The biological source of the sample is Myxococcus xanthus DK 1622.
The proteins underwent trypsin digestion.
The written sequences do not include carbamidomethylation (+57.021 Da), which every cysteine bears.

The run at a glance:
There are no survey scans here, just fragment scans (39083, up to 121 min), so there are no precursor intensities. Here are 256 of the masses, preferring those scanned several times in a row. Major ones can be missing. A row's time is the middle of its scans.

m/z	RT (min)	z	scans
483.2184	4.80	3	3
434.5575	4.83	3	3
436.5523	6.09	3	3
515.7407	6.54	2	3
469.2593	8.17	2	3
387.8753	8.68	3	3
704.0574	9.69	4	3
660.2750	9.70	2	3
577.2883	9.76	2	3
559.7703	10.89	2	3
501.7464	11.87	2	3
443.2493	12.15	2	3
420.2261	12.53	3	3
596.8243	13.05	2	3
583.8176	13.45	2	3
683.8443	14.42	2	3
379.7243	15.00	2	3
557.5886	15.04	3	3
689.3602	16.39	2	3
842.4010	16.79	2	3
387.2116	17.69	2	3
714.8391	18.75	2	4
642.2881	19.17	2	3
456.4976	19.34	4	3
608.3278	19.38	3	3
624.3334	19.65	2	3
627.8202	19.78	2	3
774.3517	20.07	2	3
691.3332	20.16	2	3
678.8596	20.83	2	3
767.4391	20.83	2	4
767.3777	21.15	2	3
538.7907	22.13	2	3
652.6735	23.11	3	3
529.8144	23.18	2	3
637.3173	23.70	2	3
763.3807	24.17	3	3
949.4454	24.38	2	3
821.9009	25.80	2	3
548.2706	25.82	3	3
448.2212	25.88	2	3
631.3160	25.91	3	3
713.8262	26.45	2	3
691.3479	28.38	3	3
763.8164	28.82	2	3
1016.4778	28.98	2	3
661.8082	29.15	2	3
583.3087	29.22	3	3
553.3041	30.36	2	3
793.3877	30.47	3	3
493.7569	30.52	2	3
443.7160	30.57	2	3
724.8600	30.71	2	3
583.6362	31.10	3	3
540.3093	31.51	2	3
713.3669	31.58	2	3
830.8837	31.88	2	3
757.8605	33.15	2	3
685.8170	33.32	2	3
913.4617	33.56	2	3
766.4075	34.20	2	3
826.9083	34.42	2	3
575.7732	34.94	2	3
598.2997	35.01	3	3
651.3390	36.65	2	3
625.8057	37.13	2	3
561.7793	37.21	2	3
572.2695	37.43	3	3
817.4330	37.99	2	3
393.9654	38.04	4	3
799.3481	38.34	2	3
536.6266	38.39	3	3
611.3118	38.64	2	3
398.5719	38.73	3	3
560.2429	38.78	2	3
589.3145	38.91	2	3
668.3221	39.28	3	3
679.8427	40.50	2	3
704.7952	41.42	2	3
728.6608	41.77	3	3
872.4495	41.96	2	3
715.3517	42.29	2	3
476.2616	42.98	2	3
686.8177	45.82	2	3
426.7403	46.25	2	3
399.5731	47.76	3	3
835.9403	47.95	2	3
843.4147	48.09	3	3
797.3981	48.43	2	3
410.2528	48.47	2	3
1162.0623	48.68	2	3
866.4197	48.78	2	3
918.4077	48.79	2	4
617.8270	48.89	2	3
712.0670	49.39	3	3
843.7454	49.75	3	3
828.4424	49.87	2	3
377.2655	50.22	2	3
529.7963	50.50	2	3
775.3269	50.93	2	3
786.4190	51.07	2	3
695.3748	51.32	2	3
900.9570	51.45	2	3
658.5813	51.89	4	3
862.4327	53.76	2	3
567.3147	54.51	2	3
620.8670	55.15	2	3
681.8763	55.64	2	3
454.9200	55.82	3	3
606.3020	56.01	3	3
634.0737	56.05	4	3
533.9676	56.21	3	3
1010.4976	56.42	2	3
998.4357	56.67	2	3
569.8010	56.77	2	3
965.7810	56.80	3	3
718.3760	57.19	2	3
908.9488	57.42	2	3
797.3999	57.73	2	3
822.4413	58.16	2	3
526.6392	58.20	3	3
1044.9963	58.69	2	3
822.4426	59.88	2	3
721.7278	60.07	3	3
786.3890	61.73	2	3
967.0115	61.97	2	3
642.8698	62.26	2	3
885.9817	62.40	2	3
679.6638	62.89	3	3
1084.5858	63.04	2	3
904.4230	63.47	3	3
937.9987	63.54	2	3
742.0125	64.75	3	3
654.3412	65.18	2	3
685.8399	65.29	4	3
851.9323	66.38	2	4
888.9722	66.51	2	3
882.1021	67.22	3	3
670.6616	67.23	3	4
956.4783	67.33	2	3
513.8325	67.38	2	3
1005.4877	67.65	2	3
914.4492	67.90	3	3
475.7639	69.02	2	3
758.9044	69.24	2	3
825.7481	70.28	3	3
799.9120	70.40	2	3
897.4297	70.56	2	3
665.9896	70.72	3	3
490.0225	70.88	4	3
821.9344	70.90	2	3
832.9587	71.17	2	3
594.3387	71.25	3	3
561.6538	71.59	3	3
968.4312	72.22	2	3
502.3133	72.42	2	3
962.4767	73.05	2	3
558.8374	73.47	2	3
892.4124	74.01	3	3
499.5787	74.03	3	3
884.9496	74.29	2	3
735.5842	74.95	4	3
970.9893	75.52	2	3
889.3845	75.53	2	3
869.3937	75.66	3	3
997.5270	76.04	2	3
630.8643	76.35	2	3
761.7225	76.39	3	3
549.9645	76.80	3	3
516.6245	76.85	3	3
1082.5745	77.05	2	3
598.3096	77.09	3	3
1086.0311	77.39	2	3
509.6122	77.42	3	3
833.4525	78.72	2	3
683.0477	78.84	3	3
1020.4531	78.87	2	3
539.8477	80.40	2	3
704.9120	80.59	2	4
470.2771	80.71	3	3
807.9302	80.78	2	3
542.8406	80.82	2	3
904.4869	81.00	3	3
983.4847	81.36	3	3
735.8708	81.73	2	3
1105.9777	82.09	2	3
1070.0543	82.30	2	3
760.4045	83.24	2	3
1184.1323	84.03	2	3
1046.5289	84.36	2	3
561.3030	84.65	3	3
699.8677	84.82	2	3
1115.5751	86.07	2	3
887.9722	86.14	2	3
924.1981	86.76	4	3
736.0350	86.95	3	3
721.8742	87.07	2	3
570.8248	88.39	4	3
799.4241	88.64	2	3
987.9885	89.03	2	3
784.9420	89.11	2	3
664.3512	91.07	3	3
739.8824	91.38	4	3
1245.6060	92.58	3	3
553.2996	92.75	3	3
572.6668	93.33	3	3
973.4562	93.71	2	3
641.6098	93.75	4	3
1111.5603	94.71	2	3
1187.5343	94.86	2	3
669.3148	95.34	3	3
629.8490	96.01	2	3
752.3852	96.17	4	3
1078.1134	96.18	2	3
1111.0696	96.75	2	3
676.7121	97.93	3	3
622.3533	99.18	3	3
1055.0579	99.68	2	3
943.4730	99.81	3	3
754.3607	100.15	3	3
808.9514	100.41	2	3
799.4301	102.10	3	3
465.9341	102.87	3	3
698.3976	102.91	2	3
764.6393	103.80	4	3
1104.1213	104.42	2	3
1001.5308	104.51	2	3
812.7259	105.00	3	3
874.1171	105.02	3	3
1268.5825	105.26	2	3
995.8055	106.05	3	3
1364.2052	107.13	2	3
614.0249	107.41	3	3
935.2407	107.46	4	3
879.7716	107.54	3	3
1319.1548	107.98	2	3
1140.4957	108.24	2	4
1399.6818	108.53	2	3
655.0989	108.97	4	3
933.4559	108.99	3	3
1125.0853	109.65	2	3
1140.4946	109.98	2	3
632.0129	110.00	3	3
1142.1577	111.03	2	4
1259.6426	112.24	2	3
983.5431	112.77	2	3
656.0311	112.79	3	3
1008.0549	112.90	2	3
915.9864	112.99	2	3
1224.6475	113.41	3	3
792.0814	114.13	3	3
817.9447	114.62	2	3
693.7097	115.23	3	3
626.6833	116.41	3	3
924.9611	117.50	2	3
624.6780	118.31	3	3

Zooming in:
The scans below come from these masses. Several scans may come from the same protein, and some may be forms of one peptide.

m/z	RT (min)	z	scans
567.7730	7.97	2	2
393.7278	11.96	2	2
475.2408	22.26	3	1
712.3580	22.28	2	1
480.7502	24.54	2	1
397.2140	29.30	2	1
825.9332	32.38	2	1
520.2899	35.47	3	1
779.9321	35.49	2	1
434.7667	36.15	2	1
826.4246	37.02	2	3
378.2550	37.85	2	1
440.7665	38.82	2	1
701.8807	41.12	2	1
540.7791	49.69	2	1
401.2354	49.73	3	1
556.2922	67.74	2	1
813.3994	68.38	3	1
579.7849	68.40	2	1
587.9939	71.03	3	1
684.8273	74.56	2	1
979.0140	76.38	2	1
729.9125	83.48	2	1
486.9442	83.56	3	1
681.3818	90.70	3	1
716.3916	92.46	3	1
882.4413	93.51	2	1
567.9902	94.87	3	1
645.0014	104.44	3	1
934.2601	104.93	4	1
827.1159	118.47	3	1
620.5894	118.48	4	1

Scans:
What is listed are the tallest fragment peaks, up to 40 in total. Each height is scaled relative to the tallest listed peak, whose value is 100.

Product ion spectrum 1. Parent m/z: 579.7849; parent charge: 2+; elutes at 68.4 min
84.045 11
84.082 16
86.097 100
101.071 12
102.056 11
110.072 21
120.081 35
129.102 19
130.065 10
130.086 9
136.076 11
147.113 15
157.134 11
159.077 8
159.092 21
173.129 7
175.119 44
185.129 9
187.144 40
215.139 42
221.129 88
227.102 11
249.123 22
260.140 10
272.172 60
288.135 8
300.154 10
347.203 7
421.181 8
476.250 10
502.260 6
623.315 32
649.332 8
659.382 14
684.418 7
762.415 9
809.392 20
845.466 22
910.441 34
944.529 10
Likeliest peptide: TFTWFETAR (prob. 99%)
From: Thioesterase family protein (MXAN_7069, Q1CWP1)
Identified fragments:
* 84.045 = immonium E-H2O
* 102.056 = immonium E
* 120.081 = immonium F
* 159.092 = immonium W
* 175.119 = y1
* 221.129 = a2
* 249.123 = b2
* 347.203 = y3
* 476.250 = y4
* 623.315 = y5
* 809.392 = y6
* 910.441 = y7

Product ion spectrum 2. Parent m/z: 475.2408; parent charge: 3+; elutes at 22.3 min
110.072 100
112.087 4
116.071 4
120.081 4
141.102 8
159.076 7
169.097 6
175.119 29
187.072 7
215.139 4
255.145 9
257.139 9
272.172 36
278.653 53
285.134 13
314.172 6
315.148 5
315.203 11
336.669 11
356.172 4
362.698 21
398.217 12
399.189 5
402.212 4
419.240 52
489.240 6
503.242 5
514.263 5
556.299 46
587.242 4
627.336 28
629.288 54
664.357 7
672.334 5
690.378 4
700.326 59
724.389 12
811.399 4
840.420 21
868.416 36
Likeliest peptide: LERDDAPAHFPR (prob. 99%)
From: Peptidase homolog, M20 family (MXAN_0255, Q1DFN7)
Identified fragments:
* 110.072 = immonium H
* 112.087 = immonium R-NH3
* 120.081 = immonium F
* 141.102 = int AP-CO
* 159.076 = int DA-CO
* 169.097 = int AP
* 175.119 = y1
* 187.072 = int DA
* 215.139 = a2
* 255.145 = y2-NH3
* 257.139 = int HF-CO
* 272.172 = y2
* 278.653 = y4++
* 285.134 = int HF
* 314.172 = y5++
* 315.148 = b5++
* 356.172 = int AHF
* 362.698 = y6++
* 398.217 = y7++
* 399.189 = b7++
* 402.212 = y3-NH3
* 419.240 = y3
* 503.242 = b9++
* 514.263 = b4
* 556.299 = y4
* 627.336 = y5
* 629.288 = b5
* 672.334 = a6
* 700.326 = b6
* 724.389 = y6
* 840.420 = a8
* 868.416 = b8

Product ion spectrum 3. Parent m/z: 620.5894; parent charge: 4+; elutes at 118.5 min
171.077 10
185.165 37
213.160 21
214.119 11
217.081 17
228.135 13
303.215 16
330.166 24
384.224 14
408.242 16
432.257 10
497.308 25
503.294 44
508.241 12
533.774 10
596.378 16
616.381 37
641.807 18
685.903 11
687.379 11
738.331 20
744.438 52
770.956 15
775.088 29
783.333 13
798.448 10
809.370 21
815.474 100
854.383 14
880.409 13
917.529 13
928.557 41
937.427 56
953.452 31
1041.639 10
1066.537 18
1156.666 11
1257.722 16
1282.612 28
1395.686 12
Likeliest peptide: GVTDCLGHVAVLTDLLAQLAERK (prob. 99%)
From: Peptidase homolog, M20 family (MXAN_0255, Q1DFN7)
Identified fragments:
* 185.165 = int VL-CO
* 213.160 = int VL
* 217.081 = int TD
* 303.215 = y2
* 330.166 = int LTD
* 384.224 = int AQLA
* 408.242 = y7++
* 432.257 = y3
* 503.294 = y4
* 616.381 = y5
* 685.903 = y12++
* 744.438 = y6
* 770.956 = y14++
* 775.088 = y21+++
* 798.448 = y7-NH3
* 815.474 = y7
* 917.529 = y17++
* 928.557 = y8
* 1041.639 = y9
* 1156.666 = y10
* 1257.722 = y11

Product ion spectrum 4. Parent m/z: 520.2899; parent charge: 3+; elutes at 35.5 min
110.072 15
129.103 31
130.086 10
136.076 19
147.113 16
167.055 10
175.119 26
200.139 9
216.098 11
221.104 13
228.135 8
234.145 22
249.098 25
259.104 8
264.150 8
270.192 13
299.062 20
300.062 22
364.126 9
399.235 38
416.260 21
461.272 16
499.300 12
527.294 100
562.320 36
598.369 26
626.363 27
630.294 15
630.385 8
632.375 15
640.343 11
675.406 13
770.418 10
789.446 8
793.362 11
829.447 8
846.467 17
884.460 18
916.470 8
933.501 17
Likeliest peptide: RIEQVSGNLTNLSK (prob. 99%)
From: Methyl accepting chemotaxis protein (mcp, Q1D8X3)
Identified fragments:
* 129.103 = y1-H2O
* 130.086 = y1-NH3
* 147.113 = y1
* 200.139 = int QV-CO
* 216.098 = int TN
* 228.135 = int QV
* 234.145 = y2
* 259.104 = int SGN
* 264.150 = b4++
* 270.192 = b2
* 399.235 = b3
* 461.272 = y4
* 499.300 = a4
* 527.294 = b4
* 562.320 = y5
* 598.369 = a5
* 626.363 = b5
* 675.406 = y6
* 770.418 = b7
* 789.446 = y7
* 829.447 = y8-NH3
* 846.467 = y8
* 884.460 = b8
* 916.470 = y9-NH3
* 933.501 = y9

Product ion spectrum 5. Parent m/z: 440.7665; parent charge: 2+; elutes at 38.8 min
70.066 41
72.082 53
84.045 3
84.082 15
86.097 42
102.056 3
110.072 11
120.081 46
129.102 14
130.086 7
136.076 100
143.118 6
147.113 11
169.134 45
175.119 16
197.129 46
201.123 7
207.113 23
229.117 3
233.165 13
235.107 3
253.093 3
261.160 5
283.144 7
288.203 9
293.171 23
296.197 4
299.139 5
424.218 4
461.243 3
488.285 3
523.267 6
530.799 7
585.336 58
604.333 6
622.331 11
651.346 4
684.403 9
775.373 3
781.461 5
Likeliest peptide: VPVPAELR (prob. 99%)
From: Thioesterase family protein (MXAN_7069, Q1CWP1)
Identified fragments:
* 70.066 = immonium P
* 72.082 = immonium V
* 84.045 = immonium E-H2O
* 86.097 = immonium L/I
* 102.056 = immonium E
* 169.134 = a2
* 175.119 = y1
* 197.129 = b2
* 288.203 = y2
* 293.171 = y5++
* 296.197 = b3
* 488.285 = y4
* 585.336 = y5
* 684.403 = y6
* 781.461 = y7

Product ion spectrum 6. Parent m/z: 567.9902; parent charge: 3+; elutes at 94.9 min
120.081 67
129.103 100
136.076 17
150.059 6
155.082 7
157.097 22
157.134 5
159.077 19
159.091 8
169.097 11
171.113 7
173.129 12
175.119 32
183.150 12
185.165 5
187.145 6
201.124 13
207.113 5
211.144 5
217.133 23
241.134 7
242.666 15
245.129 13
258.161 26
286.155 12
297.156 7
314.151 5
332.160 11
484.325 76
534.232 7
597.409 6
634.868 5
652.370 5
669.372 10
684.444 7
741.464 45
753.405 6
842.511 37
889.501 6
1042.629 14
Likeliest peptide: GVSATPFSLTGSLPLVR (prob. 99%)
From: Peptidase homolog, M20 family (MXAN_0255, Q1DFN7)
Identified fragments:
* 120.081 = immonium F
* 129.103 = a2
* 157.097 = b2
* 159.077 = int SA
* 173.129 = int SL-CO
* 175.119 = y1
* 183.150 = int LP-CO
* 201.124 = int SL
* 211.144 = int LP
* 217.133 = int PF-CO
* 242.666 = y4++
* 245.129 = int PF
* 297.156 = b4-H2O
* 314.151 = int PFS-H2O
* 332.160 = int PFS
* 484.325 = y4
* 597.409 = y5
* 634.868 = y12-H2O++
* 684.444 = y6
* 741.464 = y7
* 842.511 = y8
* 1042.629 = y10

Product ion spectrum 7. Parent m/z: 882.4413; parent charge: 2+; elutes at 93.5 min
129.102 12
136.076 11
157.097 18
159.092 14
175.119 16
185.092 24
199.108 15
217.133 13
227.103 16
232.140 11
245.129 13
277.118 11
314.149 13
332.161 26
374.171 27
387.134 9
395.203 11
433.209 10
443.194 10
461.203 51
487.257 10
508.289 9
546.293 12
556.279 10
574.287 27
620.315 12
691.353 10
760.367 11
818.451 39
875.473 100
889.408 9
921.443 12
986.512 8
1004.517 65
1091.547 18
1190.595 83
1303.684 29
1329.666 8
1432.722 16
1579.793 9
Likeliest peptide: SPFELWEGPGGVLYGR (prob. 99%)
From: Peptidase homolog, M20 family (MXAN_0255, Q1DFN7)
Identified fragments:
* 136.076 = immonium Y
* 157.097 = a2
* 159.092 = immonium W
* 175.119 = y1
* 185.092 = b2
* 217.133 = int PF-CO
* 232.140 = y2
* 245.129 = int PF
* 277.118 = int FE
* 314.149 = b3-H2O
* 332.161 = b3
* 374.171 = int PFE
* 395.203 = y3
* 433.209 = a4
* 443.194 = b4-H2O
* 461.203 = b4
* 487.257 = int PFEL
* 508.289 = y4
* 546.293 = a5
* 556.279 = b5-H2O
* 574.287 = b5
* 760.367 = b6
* 818.451 = y8
* 875.473 = y9
* 889.408 = b7
* 986.512 = y10-H2O
* 1004.517 = y10
* 1190.595 = y11
* 1303.684 = y12
* 1432.722 = y13
* 1579.793 = y14

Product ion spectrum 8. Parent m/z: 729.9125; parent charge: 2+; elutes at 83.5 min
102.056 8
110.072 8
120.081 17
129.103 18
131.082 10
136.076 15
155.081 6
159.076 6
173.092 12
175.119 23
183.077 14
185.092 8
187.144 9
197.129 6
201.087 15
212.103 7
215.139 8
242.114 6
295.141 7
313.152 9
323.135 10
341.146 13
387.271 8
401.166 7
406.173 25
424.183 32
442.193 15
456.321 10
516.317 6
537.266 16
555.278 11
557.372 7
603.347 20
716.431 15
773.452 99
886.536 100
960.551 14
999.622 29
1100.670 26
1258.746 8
Likeliest peptide: EAGTTILGLSEVIR (prob. 99%)
From: Methyl accepting chemotaxis protein (mcp, Q1D8X3)
Identified fragments:
* 102.056 = a1
* 131.082 = int GT-CO
* 159.076 = int GT
* 173.092 = a2
* 175.119 = y1
* 183.077 = b2-H2O
* 187.144 = int TI-CO
* 197.129 = int TI-H2O
* 201.087 = b2
* 215.139 = int TI
* 341.146 = b4-H2O
* 387.271 = y3
* 442.193 = b5-H2O
* 516.317 = y4
* 555.278 = b6-H2O
* 603.347 = y5
* 716.431 = y6
* 773.452 = y7
* 886.536 = y8
* 999.622 = y9
* 1100.670 = y10
* 1258.746 = y12

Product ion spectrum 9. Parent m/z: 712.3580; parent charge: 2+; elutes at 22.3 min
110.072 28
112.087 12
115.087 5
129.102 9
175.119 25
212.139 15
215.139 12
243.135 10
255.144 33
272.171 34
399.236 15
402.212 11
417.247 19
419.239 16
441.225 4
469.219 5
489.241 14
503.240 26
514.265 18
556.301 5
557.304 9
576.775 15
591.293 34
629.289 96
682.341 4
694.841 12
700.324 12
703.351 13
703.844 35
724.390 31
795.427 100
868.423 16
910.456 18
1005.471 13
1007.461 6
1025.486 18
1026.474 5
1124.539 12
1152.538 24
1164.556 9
Same neutral mass as scan 2, in a different charge state and at about the same time. Shared peaks include scan 2's b6, b8, b9++, y1, y2, y3, y4 and y6.
Likeliest peptide: LERDDAPAHFPR (prob. 99%)
From: Peptidase homolog, M20 family (MXAN_0255, Q1DFN7)
Identified fragments:
* 110.072 = immonium H
* 112.087 = immonium R-NH3
* 175.119 = y1
* 215.139 = a2
* 243.135 = b2
* 255.144 = y2-NH3
* 272.171 = y2
* 399.236 = b3
* 402.212 = y3-NH3
* 419.239 = y3
* 503.240 = b9++
* 514.265 = b4
* 556.301 = y4
* 576.775 = b10++
* 591.293 = y10++
* 629.289 = b5
* 700.324 = b6
* 703.351 = prec-H2O++
* 703.844 = prec-NH3++
* 724.390 = y6
* 795.427 = y7
* 868.423 = b8
* 910.456 = y8
* 1005.471 = b9
* 1007.461 = y9-H2O
* 1025.486 = y9
* 1152.538 = b10
* 1164.556 = y10-NH3

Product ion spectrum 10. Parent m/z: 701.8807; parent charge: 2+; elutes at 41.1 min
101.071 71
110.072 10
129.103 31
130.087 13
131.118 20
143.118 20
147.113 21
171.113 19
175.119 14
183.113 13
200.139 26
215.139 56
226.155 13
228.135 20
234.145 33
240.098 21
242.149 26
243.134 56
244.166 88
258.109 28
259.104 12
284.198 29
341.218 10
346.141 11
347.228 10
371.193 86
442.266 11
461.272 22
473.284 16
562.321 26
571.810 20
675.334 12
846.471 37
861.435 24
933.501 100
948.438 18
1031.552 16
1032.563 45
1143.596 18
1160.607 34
Relative to scan 4, the neutral mass is about 156.10 Da lighter. Shared peaks include scan 4's y1, y2, y4, y5, y8 and y9. Shifted by that mass: scan 4's b3 to 243.134 (b2 here), b4 to 371.193 (b3 here).
Likeliest peptide: IEQVSGNLTNLSK (prob. 99%)
From: Methyl accepting chemotaxis protein (mcp, Q1D8X3)
Identified fragments:
* 101.071 = immonium Q
* 129.103 = y1-H2O
* 130.087 = y1-NH3
* 147.113 = y1
* 200.139 = int QV-CO
* 215.139 = a2
* 228.135 = int QV
* 234.145 = y2
* 240.098 = int EQ-H2O
* 243.134 = b2
* 258.109 = int EQ
* 259.104 = int SGN
* 347.228 = y3
* 371.193 = b3
* 442.266 = int LTNL
* 461.272 = y4
* 562.321 = y5
* 571.810 = y11-H2O++
* 846.471 = y8
* 933.501 = y9
* 1032.563 = y10
* 1143.596 = y11-NH3

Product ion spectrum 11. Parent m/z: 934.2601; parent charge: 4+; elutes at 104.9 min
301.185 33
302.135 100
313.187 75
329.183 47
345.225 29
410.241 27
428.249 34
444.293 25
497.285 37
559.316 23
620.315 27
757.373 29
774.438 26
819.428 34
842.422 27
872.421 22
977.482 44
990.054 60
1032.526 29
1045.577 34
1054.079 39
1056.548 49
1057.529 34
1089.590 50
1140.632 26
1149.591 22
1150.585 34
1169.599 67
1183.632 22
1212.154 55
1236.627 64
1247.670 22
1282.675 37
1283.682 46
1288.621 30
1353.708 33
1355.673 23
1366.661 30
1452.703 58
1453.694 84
Likeliest peptide: GTGLVETTTPVLAAGSTAQLGTLQLALHEEGLSQTLR (prob. 90%)
From: Methyl accepting chemotaxis protein (mcp, Q1D8X3)
Identified fragments:
* 301.185 = a4
* 313.187 = int AQL
* 329.183 = b4
* 410.241 = b5-H2O
* 428.249 = b5
* 774.438 = y7
* 842.422 = b9-H2O
* 990.054 = y18++
* 1032.526 = y9
* 1045.577 = y19-NH3++
* 1054.079 = y19++
* 1056.548 = b11
* 1089.590 = y20++
* 1169.599 = y10
* 1183.632 = y22++
* 1212.154 = y23++
* 1247.670 = y24++
* 1282.675 = y11
* 1283.682 = y11 13C
* 1353.708 = y12

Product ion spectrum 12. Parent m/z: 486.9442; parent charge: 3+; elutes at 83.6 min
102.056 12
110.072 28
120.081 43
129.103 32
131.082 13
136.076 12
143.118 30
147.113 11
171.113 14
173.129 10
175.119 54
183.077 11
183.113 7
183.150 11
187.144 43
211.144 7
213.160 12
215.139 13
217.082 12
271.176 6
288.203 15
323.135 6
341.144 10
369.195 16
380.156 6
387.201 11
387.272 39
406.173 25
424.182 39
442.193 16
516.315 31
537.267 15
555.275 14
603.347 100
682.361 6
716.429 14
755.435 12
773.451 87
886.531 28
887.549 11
The same neutral mass as scan 8, at another charge and at about the same time. Recurring here: scan 8's y1, y3, y4, y5, y6, y7 and y8.
Likeliest peptide: EAGTTILGLSEVIR (prob. 99%)
From: Methyl accepting chemotaxis protein (mcp, Q1D8X3)
Identified fragments:
* 102.056 = a1
* 143.118 = int LG-CO
* 171.113 = int LG
* 175.119 = y1
* 183.077 = b2-H2O
* 187.144 = int TI-CO
* 213.160 = int VI
* 215.139 = int TI
* 217.082 = int SE
* 271.176 = y2-NH3
* 288.203 = y2
* 341.144 = b4-H2O
* 387.272 = y3
* 442.193 = b5-H2O
* 516.315 = y4
* 555.275 = b6-H2O
* 603.347 = y5
* 716.429 = y6
* 755.435 = y7-H2O
* 773.451 = y7
* 886.531 = y8

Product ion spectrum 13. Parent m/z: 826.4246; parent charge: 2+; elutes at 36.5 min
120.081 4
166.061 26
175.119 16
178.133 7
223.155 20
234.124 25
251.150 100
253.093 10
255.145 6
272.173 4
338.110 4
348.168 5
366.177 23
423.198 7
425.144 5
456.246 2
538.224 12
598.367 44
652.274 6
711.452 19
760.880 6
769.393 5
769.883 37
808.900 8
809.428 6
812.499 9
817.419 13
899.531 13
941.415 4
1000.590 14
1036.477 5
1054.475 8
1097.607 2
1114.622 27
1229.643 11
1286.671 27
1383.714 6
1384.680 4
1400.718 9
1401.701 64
Likeliest peptide: IHDADGILLGEAAAER via the M+1 peak (prob. 65%); something unlisted (prob. 35%)
From: a variant or close relative of Methyl accepting chemotaxis protein (mcp, Q1D8X3), if the peptide is right
Identified fragments:
* 175.119 = y1
* 223.155 = a2
* 251.150 = b2
* 348.168 = b3-H2O
* 366.177 = b3
* 817.419 = prec-NH3++

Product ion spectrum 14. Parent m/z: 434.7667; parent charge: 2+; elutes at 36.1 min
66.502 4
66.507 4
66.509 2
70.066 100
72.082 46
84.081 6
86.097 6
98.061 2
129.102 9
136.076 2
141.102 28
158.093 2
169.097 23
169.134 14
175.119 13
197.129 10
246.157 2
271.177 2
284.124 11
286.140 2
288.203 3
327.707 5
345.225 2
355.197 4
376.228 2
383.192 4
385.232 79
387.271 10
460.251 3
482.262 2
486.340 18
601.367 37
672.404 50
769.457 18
Likeliest peptide: VPADVVLR (prob. 99%)
From: Peptidase homolog, M20 family (MXAN_0255, Q1DFN7)
Identified fragments:
* 70.066 = immonium P
* 72.082 = immonium V
* 86.097 = immonium L/I
* 141.102 = int PA-CO
* 158.093 = y1-NH3
* 169.097 = int PA
* 169.134 = a2
* 175.119 = y1
* 197.129 = b2
* 271.177 = y2-NH3
* 284.124 = int PAD
* 286.140 = int ADV
* 288.203 = y2
* 355.197 = a4
* 376.228 = y7-H2O++
* 383.192 = b4
* 385.232 = y7++
* 387.271 = y3
* 482.262 = b5
* 486.340 = y4
* 601.367 = y5
* 672.404 = y6
* 769.457 = y7

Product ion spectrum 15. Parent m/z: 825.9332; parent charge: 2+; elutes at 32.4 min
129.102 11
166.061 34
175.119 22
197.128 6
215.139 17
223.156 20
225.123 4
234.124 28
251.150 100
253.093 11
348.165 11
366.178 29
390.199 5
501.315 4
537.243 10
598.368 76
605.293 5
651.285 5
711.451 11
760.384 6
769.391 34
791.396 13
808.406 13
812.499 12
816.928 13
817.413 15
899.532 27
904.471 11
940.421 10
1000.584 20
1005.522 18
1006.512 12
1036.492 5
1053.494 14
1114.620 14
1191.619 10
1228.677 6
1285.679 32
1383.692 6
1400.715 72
Likeliest peptide: IHDADGILLGEAAAER (prob. 55%); something unlisted (prob. 45%)
From: a variant or close relative of Methyl accepting chemotaxis protein (mcp, Q1D8X3), if the peptide is right
Identified fragments:
* 175.119 = y1
* 223.156 = a2
* 251.150 = b2
* 253.093 = int HD
* 348.165 = b3-H2O
* 366.178 = b3
* 760.384 = y15-H2O++
* 769.391 = y15++
* 816.928 = prec-H2O++
* 817.413 = prec-NH3++
* 1005.522 = b10
* 1285.679 = y13
* 1383.692 = y14-NH3
* 1400.715 = y14

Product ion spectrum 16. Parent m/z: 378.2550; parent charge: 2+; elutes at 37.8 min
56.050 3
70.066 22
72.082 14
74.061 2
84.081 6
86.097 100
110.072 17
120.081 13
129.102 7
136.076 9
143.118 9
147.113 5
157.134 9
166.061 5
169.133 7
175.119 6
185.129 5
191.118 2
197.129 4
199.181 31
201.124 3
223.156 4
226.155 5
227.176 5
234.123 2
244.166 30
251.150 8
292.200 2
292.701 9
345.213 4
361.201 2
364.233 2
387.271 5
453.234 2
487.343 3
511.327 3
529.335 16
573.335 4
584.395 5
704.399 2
Likeliest peptide: LIALTPK (prob. 99%)
From: Peptidase homolog, M20 family (MXAN_0255, Q1DFN7)
Identified fragments:
* 70.066 = immonium P
* 74.061 = immonium T
* 84.081 = immonium K-NH3
* 86.097 = immonium L/I
* 129.102 = y1-H2O
* 147.113 = y1
* 157.134 = int IA-CO
* 185.129 = int IA
* 199.181 = a2
* 226.155 = y2-H2O
* 227.176 = b2
* 244.166 = y2
* 345.213 = y3
* 511.327 = y5-H2O
* 529.335 = y5

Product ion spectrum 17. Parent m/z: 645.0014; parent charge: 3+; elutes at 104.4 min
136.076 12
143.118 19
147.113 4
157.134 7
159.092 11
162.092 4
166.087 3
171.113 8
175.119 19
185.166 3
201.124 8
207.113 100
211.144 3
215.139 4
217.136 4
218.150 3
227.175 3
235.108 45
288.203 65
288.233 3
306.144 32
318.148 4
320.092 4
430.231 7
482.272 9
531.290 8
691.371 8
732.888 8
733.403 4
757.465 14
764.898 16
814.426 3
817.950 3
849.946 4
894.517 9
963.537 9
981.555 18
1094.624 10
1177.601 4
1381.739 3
Likeliest peptide: SFAVM[Oxidation]TDALSHLLQDLR (prob. 99%)
From: Methyl accepting chemotaxis protein (mcp, Q1D8X3)
Identified fragments:
* 143.118 = int AV-CO
* 171.113 = int AV
* 175.119 = y1
* 201.124 = int LS
* 207.113 = a2
* 227.175 = int LL
* 235.108 = b2
* 288.203 = y2
* 306.144 = b3
* 318.148 = int AVM[Oxidation]
* 482.272 = y8-H2O++
* 531.290 = y4
* 691.371 = y12++
* 757.465 = y6
* 764.898 = y13++
* 814.426 = y14++
* 817.950 = y15-CH4SO++
* 849.946 = y15++
* 894.517 = y7
* 963.537 = y8-H2O
* 981.555 = y8
* 1094.624 = y9
* 1381.739 = y12

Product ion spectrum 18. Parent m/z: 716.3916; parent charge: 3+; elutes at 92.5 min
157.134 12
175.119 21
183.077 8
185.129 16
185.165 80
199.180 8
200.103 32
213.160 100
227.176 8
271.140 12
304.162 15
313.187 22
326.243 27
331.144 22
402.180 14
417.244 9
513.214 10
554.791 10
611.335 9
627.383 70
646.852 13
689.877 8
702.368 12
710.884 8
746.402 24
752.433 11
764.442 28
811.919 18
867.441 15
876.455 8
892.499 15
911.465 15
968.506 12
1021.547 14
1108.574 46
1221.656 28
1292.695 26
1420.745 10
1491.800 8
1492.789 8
Likeliest peptide: VLLAQMAQALSEQHPLIER (prob. 99%)
From: HEXXH motif domain-containing protein (MXAN_5173, Q1D1Z7)
Identified fragments:
* 157.134 = int LA-CO
* 175.119 = y1
* 185.129 = int LA
* 185.165 = a2
* 199.180 = int LL-CO
* 200.103 = int AQ
* 213.160 = b2
* 227.176 = int LL
* 271.140 = int AQA
* 304.162 = y2
* 313.187 = int LAQ
* 326.243 = b3
* 331.144 = int AQM
* 402.180 = int AQMA
* 417.244 = y3
* 554.791 = y9++
* 611.335 = y10++
* 627.383 = y5
* 646.852 = y11++
* 702.368 = y12-NH3++
* 710.884 = y12++
* 746.402 = y13++
* 764.442 = y6
* 811.919 = y14++
* 867.441 = y15-NH3++
* 892.499 = y7
* 911.465 = y16++
* 1021.547 = y8
* 1108.574 = y9
* 1221.656 = y10
* 1292.695 = y11
* 1420.745 = y12
* 1491.800 = y13

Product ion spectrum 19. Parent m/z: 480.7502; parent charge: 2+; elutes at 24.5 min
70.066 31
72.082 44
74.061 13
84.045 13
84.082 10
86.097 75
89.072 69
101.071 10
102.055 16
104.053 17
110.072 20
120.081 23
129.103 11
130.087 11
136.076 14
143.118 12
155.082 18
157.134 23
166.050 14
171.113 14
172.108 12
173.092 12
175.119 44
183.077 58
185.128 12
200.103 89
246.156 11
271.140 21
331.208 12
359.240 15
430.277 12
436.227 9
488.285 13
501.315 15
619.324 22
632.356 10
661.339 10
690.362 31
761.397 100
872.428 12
Likeliest peptide: AQAAMELAR (prob. 99%)
From: Methyl accepting chemotaxis protein (mcp, Q1D8X3)
Identified fragments:
* 84.045 = immonium E-H2O
* 86.097 = immonium L/I
* 101.071 = immonium Q
* 102.055 = immonium E
* 104.053 = immonium M
* 157.134 = int LA-CO
* 172.108 = a2
* 175.119 = y1
* 183.077 = b2-NH3
* 185.128 = int LA
* 200.103 = b2
* 246.156 = y2
* 271.140 = b3
* 359.240 = y3
* 436.227 = y8-H2O++
* 488.285 = y4
* 619.324 = y5
* 690.362 = y6
* 761.397 = y7
* 872.428 = y8-NH3

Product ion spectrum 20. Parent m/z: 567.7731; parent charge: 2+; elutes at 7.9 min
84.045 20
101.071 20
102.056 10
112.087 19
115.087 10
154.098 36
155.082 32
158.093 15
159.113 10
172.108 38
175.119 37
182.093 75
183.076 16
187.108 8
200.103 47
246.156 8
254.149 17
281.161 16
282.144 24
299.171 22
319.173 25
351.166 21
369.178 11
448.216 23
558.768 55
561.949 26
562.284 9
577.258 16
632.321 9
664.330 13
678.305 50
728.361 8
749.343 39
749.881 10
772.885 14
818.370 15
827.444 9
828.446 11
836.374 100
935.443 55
Likeliest peptide: QAVSATEEGSR (prob. 99%)
From: Methyl accepting chemotaxis protein (mcp, Q1D8X3)
Identified fragments:
* 84.045 = immonium E-H2O
* 101.071 = a1
* 102.056 = immonium E
* 112.087 = immonium R-NH3
* 158.093 = y1-NH3
* 159.113 = int VS-CO
* 172.108 = a2
* 175.119 = y1
* 182.093 = b2-H2O
* 183.076 = b2-NH3
* 187.108 = int VS
* 200.103 = b2
* 281.161 = b3-H2O
* 282.144 = b3-NH3
* 299.171 = b3
* 319.173 = y3
* 369.178 = b4-NH3
* 448.216 = y4
* 558.768 = prec-H2O++
* 577.258 = y5
* 678.305 = y6
* 749.343 = y7
* 818.370 = y8-H2O
* 836.374 = y8
* 935.443 = y9

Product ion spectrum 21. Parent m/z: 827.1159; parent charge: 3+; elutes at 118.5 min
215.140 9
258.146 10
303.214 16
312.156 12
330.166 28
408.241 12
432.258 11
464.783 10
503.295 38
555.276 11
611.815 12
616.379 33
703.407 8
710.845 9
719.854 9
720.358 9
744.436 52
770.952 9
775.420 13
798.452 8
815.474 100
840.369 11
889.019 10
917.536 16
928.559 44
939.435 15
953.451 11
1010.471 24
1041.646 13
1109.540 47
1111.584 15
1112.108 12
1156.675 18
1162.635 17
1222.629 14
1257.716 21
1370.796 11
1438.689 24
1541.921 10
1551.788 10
The same neutral mass as scan 3, at another charge and at about the same time. Shared peaks include scan 3's y7, y7++, y8, y9, y10, y11, y14++ and y17++.
Likeliest peptide: GVTDCLGHVAVLTDLLAQLAERK (prob. 99%)
From: Peptidase homolog, M20 family (MXAN_0255, Q1DFN7)
Identified fragments:
* 215.140 = int LT
* 258.146 = b3
* 303.214 = y2
* 312.156 = int LTD-H2O
* 330.166 = int LTD
* 408.241 = y7++
* 432.258 = y3
* 464.783 = y8++
* 503.295 = y4
* 555.276 = b11++
* 611.815 = b12++
* 616.379 = y5
* 710.845 = b14-H2O++
* 719.854 = b14++
* 720.358 = b14++ 13C
* 744.436 = y6
* 770.952 = y14++
* 798.452 = y7-NH3
* 815.474 = y7
* 840.369 = b8
* 889.019 = y16++
* 917.536 = y17++
* 928.559 = y8
* 939.435 = b9
* 1010.471 = b10
* 1041.646 = y9
* 1109.540 = b11
* 1156.675 = y10
* 1222.629 = b12
* 1257.716 = y11
* 1370.796 = y12
* 1438.689 = b14
* 1551.788 = b15

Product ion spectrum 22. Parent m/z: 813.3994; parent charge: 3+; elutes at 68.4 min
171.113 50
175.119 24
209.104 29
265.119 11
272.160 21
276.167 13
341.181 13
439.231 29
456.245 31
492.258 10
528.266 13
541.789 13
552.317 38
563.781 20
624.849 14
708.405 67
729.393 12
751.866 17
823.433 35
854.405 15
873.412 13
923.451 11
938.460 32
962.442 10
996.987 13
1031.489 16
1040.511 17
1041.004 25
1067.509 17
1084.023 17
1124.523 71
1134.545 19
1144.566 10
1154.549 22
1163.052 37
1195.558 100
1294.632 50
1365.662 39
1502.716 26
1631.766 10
Likeliest peptide: IGTSSFTLEHAVAGEDDGVLYTR (prob. 99%)
From: Thioesterase family protein (MXAN_7069, Q1CWP1)
Identified fragments:
* 171.113 = b2
* 175.119 = y1
* 209.104 = int HA
* 265.119 = int YT
* 272.160 = b3
* 276.167 = y2
* 341.181 = b4-H2O
* 439.231 = y3
* 528.266 = b10-H2O++
* 552.317 = y4
* 563.781 = b11-H2O++
* 708.405 = y6
* 751.866 = y14++
* 823.433 = y7
* 923.451 = y17++
* 938.460 = y8
* 996.987 = y18++
* 1040.511 = y19++
* 1041.004 = y19++ 13C
* 1067.509 = y9
* 1084.023 = y20++
* 1124.523 = y10
* 1134.545 = y21++
* 1144.566 = b11
* 1154.549 = y22-NH3++
* 1163.052 = y22++
* 1195.558 = y11
* 1294.632 = y12
* 1365.662 = y13
* 1502.716 = y14
* 1631.766 = y15

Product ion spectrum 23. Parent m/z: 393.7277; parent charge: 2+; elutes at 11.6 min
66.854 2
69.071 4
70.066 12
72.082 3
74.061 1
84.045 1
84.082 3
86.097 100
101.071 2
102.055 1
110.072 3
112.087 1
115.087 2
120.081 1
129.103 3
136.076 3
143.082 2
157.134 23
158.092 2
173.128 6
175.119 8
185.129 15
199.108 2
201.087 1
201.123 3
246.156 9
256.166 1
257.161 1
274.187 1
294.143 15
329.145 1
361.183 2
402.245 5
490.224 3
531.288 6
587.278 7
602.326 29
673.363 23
Likeliest peptide: IAAEQVR (prob. 99%)
From: Methyl accepting chemotaxis protein (mcp, Q1D8X3)
Identified fragments:
* 72.082 = immonium V
* 84.045 = immonium E-H2O
* 86.097 = immonium L/I
* 101.071 = immonium Q
* 102.055 = immonium E
* 112.087 = immonium R-NH3
* 115.087 = int AA-CO
* 143.082 = int AA
* 157.134 = a2
* 158.092 = y1-NH3
* 175.119 = y1
* 185.129 = b2
* 201.087 = int AE
* 256.166 = b3
* 257.161 = y2-NH3
* 274.187 = y2
* 329.145 = int AEQ
* 402.245 = y3
* 531.288 = y4
* 602.326 = y5
* 673.363 = y6

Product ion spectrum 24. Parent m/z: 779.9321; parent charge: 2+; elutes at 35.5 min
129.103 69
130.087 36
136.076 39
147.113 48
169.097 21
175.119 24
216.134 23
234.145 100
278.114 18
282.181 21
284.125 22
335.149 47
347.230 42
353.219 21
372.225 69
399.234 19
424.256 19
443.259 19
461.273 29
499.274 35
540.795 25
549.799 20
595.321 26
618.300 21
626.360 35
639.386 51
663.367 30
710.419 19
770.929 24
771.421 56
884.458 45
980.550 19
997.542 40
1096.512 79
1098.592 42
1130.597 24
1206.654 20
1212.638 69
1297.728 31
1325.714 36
The same neutral mass as scan 4, at another charge and at about the same time. Shared peaks include that scan's b3, b5, b8, y1, y2 and y4.
Likeliest peptide: RIEQVSGNLTNLSK (prob. 99%)
From: Methyl accepting chemotaxis protein (mcp, Q1D8X3)
Identified fragments:
* 129.103 = y1-H2O
* 130.087 = y1-NH3
* 147.113 = y1
* 216.134 = y2-H2O
* 234.145 = y2
* 347.230 = y3
* 399.234 = b3
* 443.259 = y4-H2O
* 461.273 = y4
* 499.274 = b9++
* 540.795 = b10-H2O++
* 549.799 = b10++
* 626.360 = b5
* 663.367 = b12++
* 770.929 = prec-H2O++
* 771.421 = prec-NH3++
* 884.458 = b8
* 997.542 = b9
* 1098.592 = b10
* 1212.638 = b11
* 1297.728 = a12
* 1325.714 = b12

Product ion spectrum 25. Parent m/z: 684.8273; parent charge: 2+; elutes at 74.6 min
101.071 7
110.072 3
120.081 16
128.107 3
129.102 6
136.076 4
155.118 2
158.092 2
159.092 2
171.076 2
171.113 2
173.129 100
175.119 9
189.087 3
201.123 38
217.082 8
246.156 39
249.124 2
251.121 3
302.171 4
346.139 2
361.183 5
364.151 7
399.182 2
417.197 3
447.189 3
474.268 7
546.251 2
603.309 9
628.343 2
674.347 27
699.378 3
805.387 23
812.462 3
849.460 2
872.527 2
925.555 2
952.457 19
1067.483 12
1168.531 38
Likeliest peptide: TVTDFMAELDAR (prob. 99%)
From: Peptidase homolog, M20 family (MXAN_0255, Q1DFN7)
Identified fragments:
* 120.081 = immonium F
* 158.092 = y1-NH3
* 173.129 = a2
* 175.119 = y1
* 189.087 = int TD-CO
* 201.123 = b2
* 217.082 = int TD
* 246.156 = y2
* 302.171 = b3
* 346.139 = int TDF-H2O
* 361.183 = y3
* 364.151 = int TDF
* 417.197 = b4
* 474.268 = y4
* 546.251 = b5-H2O
* 603.309 = y5
* 674.347 = y6
* 805.387 = y7
* 952.457 = y8
* 1067.483 = y9
* 1168.531 = y10

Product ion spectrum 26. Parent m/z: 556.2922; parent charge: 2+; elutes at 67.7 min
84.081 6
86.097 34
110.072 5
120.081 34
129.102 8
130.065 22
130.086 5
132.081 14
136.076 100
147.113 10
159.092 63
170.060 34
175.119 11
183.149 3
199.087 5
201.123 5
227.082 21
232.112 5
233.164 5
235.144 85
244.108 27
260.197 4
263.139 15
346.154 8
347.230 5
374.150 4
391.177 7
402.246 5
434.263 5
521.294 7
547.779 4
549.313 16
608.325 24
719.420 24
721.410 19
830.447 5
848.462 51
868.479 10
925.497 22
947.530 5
Likeliest peptide: WGFLSSSSLK (prob. 99%)
From: Peptidase homolog, M20 family (MXAN_0255, Q1DFN7)
Identified fragments:
* 84.081 = immonium K-NH3
* 86.097 = immonium L/I
* 120.081 = immonium F
* 129.102 = y1-H2O
* 130.086 = y1-NH3
* 147.113 = y1
* 159.092 = immonium W
* 244.108 = b2
* 260.197 = y2
* 347.230 = y3
* 391.177 = b3
* 434.263 = y4
* 521.294 = y5
* 547.779 = prec-NH3++
* 608.325 = y6
* 721.410 = y7
* 868.479 = y8
* 925.497 = y9
Probably mixed in: YVEGIFNLR (2+), giving y1 175.119, b2 263.139, y3 402.246, y4 549.313, y6 719.420, y7 848.462, y8 947.530

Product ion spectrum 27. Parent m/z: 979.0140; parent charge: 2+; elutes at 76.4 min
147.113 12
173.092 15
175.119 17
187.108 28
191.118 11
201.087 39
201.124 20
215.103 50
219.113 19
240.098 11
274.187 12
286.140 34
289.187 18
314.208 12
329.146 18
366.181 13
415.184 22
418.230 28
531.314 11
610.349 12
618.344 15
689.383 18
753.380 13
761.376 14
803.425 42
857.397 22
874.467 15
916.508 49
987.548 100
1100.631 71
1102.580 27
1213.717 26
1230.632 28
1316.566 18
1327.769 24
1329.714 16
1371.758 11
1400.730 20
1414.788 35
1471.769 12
Likeliest peptide: DVAEQSNLLALNASIEAAK (prob. 99%)
From: Methyl accepting chemotaxis protein (mcp, Q1D8X3)
Identified fragments:
* 147.113 = y1
* 173.092 = int AE-CO
* 187.108 = a2
* 201.087 = int AE
* 201.124 = y2-NH3
* 215.103 = b2
* 286.140 = b3
* 289.187 = y3
* 329.146 = int AEQ
* 415.184 = b4
* 418.230 = y4
* 531.314 = y5
* 618.344 = y6
* 689.383 = y7
* 803.425 = y8
* 857.397 = b8
* 916.508 = y9
* 987.548 = y10
* 1100.631 = y11
* 1213.717 = y12
* 1327.769 = y13
* 1414.788 = y14

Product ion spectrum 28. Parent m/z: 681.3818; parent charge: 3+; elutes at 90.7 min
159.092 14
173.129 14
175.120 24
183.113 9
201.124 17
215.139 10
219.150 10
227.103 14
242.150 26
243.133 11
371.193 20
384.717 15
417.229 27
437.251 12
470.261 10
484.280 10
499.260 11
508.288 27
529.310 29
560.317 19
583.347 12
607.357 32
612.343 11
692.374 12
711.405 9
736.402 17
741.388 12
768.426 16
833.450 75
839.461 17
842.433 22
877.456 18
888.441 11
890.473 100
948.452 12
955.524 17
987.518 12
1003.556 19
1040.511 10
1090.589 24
Likeliest peptide: LQELVQGALSLGPEVAYVR (prob. 99%)
From: Methyl accepting chemotaxis protein (mcp, Q1D8X3)
Identified fragments:
* 173.129 = int LS-CO
* 175.120 = y1
* 183.113 = int LS-H2O
* 201.124 = int LS
* 215.139 = int EL-CO
* 227.103 = int PE
* 242.150 = b2
* 243.133 = int EL
* 371.193 = b3
* 417.229 = y7++
* 437.251 = y3
* 470.261 = int QELV
* 484.280 = b4
* 508.288 = y4
* 583.347 = b5
* 607.357 = y5
* 711.405 = b6
* 736.402 = y6
* 768.426 = b7
* 833.450 = y7
* 839.461 = b8
* 890.473 = y8
* 1003.556 = y9
* 1090.589 = y10
Probably mixed in: FPGKDTLEVVLTELHAGSK (3+), giving y5 499.260, y6 612.343, y7 741.388, y8 842.433, y9 955.524, b9 987.518

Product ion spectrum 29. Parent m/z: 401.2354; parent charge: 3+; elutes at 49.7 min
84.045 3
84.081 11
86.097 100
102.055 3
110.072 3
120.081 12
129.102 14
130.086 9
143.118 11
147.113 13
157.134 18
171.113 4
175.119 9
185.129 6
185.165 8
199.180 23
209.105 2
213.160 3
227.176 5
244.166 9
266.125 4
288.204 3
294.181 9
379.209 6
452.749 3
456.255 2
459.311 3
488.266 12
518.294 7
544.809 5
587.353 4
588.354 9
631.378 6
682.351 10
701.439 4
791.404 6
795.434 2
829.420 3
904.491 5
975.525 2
Likeliest peptide: LLALDRPEFK (prob. 99%)
From: HEXXH motif domain-containing protein (MXAN_5173, Q1D1Z7)
Identified fragments:
* 84.045 = immonium E-H2O
* 84.081 = immonium K-NH3
* 86.097 = immonium L/I
* 102.055 = immonium E
* 120.081 = immonium F
* 129.102 = y1-H2O
* 130.086 = y1-NH3
* 147.113 = y1
* 157.134 = int LA-CO
* 185.129 = int LA
* 199.180 = a2
* 227.176 = b2
* 294.181 = y2
* 452.749 = y7++
* 456.255 = int ALDR
* 488.266 = y8++
* 544.809 = y9++
* 791.404 = y6
* 904.491 = y7
* 975.525 = y8

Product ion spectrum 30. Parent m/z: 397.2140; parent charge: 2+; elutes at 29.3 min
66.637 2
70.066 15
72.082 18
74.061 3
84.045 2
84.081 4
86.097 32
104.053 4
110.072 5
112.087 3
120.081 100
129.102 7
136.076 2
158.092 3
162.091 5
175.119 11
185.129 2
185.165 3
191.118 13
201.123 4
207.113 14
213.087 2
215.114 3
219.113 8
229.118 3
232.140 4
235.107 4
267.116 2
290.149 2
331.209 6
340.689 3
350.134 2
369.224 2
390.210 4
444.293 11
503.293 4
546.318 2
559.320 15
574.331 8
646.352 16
Likeliest peptide: FSDLVGR (prob. 99%)
From: Methyl accepting chemotaxis protein (mcp, Q1D8X3)
Identified fragments:
* 72.082 = immonium V
* 86.097 = immonium L/I
* 112.087 = immonium R-NH3
* 120.081 = immonium F
* 158.092 = y1-NH3
* 175.119 = y1
* 201.123 = int DL-CO
* 207.113 = a2
* 215.114 = y2-NH3
* 229.118 = int DL
* 232.140 = y2
* 235.107 = b2
* 331.209 = y3
* 350.134 = b3
* 444.293 = y4
* 559.320 = y5
* 646.352 = y6

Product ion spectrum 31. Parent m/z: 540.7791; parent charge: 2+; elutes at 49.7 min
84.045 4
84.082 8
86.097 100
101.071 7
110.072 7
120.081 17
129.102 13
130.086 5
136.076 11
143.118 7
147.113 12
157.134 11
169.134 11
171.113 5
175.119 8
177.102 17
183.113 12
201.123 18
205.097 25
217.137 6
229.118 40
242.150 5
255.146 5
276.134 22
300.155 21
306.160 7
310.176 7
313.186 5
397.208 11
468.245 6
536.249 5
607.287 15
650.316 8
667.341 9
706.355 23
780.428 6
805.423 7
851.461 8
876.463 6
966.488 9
Likeliest peptide: GFAVVATEMR (prob. 99%)
From: Methyl accepting chemotaxis protein (mcp, Q1D8X3)
Identified fragments:
* 84.045 = immonium E-H2O
* 120.081 = immonium F
* 175.119 = y1
* 177.102 = a2
* 205.097 = b2
* 276.134 = b3
* 306.160 = y2
* 536.249 = y4
* 607.287 = y5
* 706.355 = y6
* 805.423 = y7
* 876.463 = y8

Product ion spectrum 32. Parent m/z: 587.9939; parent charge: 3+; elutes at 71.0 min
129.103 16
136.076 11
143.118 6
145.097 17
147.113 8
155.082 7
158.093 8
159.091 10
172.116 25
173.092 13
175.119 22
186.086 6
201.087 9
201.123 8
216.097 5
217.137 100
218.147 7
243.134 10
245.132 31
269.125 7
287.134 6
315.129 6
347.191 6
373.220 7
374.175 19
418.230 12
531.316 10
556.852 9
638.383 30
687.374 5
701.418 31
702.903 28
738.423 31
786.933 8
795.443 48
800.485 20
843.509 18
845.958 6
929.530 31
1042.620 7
Likeliest peptide: ATNAEYLRPILFPTR (prob. 99%)
From: Thioesterase family protein (MXAN_7069, Q1CWP1)
Identified fragments:
* 136.076 = immonium Y
* 145.097 = a2
* 155.082 = b2-H2O
* 158.093 = y1-NH3
* 173.092 = b2
* 175.119 = y1
* 186.086 = int NA
* 201.087 = int AE
* 216.097 = int TN
* 269.125 = b3-H2O
* 287.134 = b3
* 315.129 = int NAE
* 373.220 = y3
* 556.852 = y9++
* 638.383 = y10++
* 702.903 = y11++
* 738.423 = y12++
* 786.933 = y13-NH3++
* 795.443 = y13++
* 843.509 = y7
Probably mixed in: MLEVGLLAEAK (2+), giving y1 147.113, b2 245.132, y3 347.191, b3 374.175, y4 418.230, y5 531.316, y7 701.418, y8 800.485, y9 929.530, y10 1042.620

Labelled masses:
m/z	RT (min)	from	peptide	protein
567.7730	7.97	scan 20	QAVSATEEGSR	mcp
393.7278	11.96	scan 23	IAAEQVR	mcp
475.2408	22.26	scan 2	LERDDAPAHFPR	Peptidase homolog, M20 family (Q1DFN7)
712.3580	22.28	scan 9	LERDDAPAHFPR	Peptidase homolog, M20 family (Q1DFN7)
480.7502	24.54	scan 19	AQAAMELAR	mcp
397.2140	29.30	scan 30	FSDLVGR	mcp
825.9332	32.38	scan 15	IHDADGILLGEAAAER (uncertain)	a variant or close relative of mcp, if the peptide is right
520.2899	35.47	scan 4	RIEQVSGNLTNLSK	mcp
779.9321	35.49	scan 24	RIEQVSGNLTNLSK	mcp
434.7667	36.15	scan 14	VPADVVLR	Peptidase homolog, M20 family (Q1DFN7)
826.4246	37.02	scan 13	IHDADGILLGEAAAER via the M+1 peak (uncertain)	a variant or close relative of mcp, if the peptide is right
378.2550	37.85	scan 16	LIALTPK	Peptidase homolog, M20 family (Q1DFN7)
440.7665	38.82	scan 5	VPVPAELR	Thioesterase family protein (Q1CWP1)
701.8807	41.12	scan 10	IEQVSGNLTNLSK	mcp
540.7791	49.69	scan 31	GFAVVATEMR	mcp
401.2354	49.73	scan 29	LLALDRPEFK	HEXXH motif domain-containing protein (Q1D1Z7)
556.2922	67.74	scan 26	WGFLSSSSLK	Peptidase homolog, M20 family (Q1DFN7)
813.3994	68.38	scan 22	IGTSSFTLEHAVAGEDDGVLYTR	Thioesterase family protein (Q1CWP1)
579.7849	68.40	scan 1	TFTWFETAR	Thioesterase family protein (Q1CWP1)
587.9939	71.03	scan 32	ATNAEYLRPILFPTR	Thioesterase family protein (Q1CWP1)
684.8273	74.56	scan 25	TVTDFMAELDAR	Peptidase homolog, M20 family (Q1DFN7)
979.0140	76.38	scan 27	DVAEQSNLLALNASIEAAK	mcp
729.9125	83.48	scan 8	EAGTTILGLSEVIR	mcp
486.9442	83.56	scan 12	EAGTTILGLSEVIR	mcp
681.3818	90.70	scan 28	LQELVQGALSLGPEVAYVR	mcp
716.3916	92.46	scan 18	VLLAQMAQALSEQHPLIER	HEXXH motif domain-containing protein (Q1D1Z7)
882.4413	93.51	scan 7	SPFELWEGPGGVLYGR	Peptidase homolog, M20 family (Q1DFN7)
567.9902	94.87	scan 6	GVSATPFSLTGSLPLVR	Peptidase homolog, M20 family (Q1DFN7)
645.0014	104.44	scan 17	SFAVM[Oxidation]TDALSHLLQDLR	mcp
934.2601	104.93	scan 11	GTGLVETTTPVLAAGSTAQLGTLQLALHEEGLSQTLR	mcp
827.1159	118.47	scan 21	GVTDCLGHVAVLTDLLAQLAERK	Peptidase homolog, M20 family (Q1DFN7)
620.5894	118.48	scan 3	GVTDCLGHVAVLTDLLAQLAERK	Peptidase homolog, M20 family (Q1DFN7)

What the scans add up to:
- Scans 1, 5, 22 and 32: 4 peptides of Thioesterase family protein (MXAN_7069, Q1CWP1). These scans cover residues 33-41, 72-86, 96-118 and 134-141 of its 154 residues.
- Scans 2, 3, 6, 7, 9, 14, 16, 21, 25 and 26: 8 peptides of Peptidase homolog, M20 family (MXAN_0255, Q1DFN7). These scans cover residues 18-24, 107-145, 255-264, 278-285, 302-325 and 369-385 of its 431 residues.
- Scans 4, 8, 10, 11, 12, 17, 19, 20, 23, 24, 27, 28, 30 and 31: 12 peptides of Methyl accepting chemotaxis protein (mcp, Q1D8X3). These scans cover residues 88-106, 147-183, 248-264, 377-395, 402-411, 419-425, 437-447, 449-471, 514-527 and 529-535 of its 538 residues. Scans 13 and 15 may belong here too.
- Scans 18 and 29: 2 peptides of HEXXH motif domain-containing protein (MXAN_5173, Q1D1Z7). These scans cover residues 357-366 and 400-418 of its 473 residues.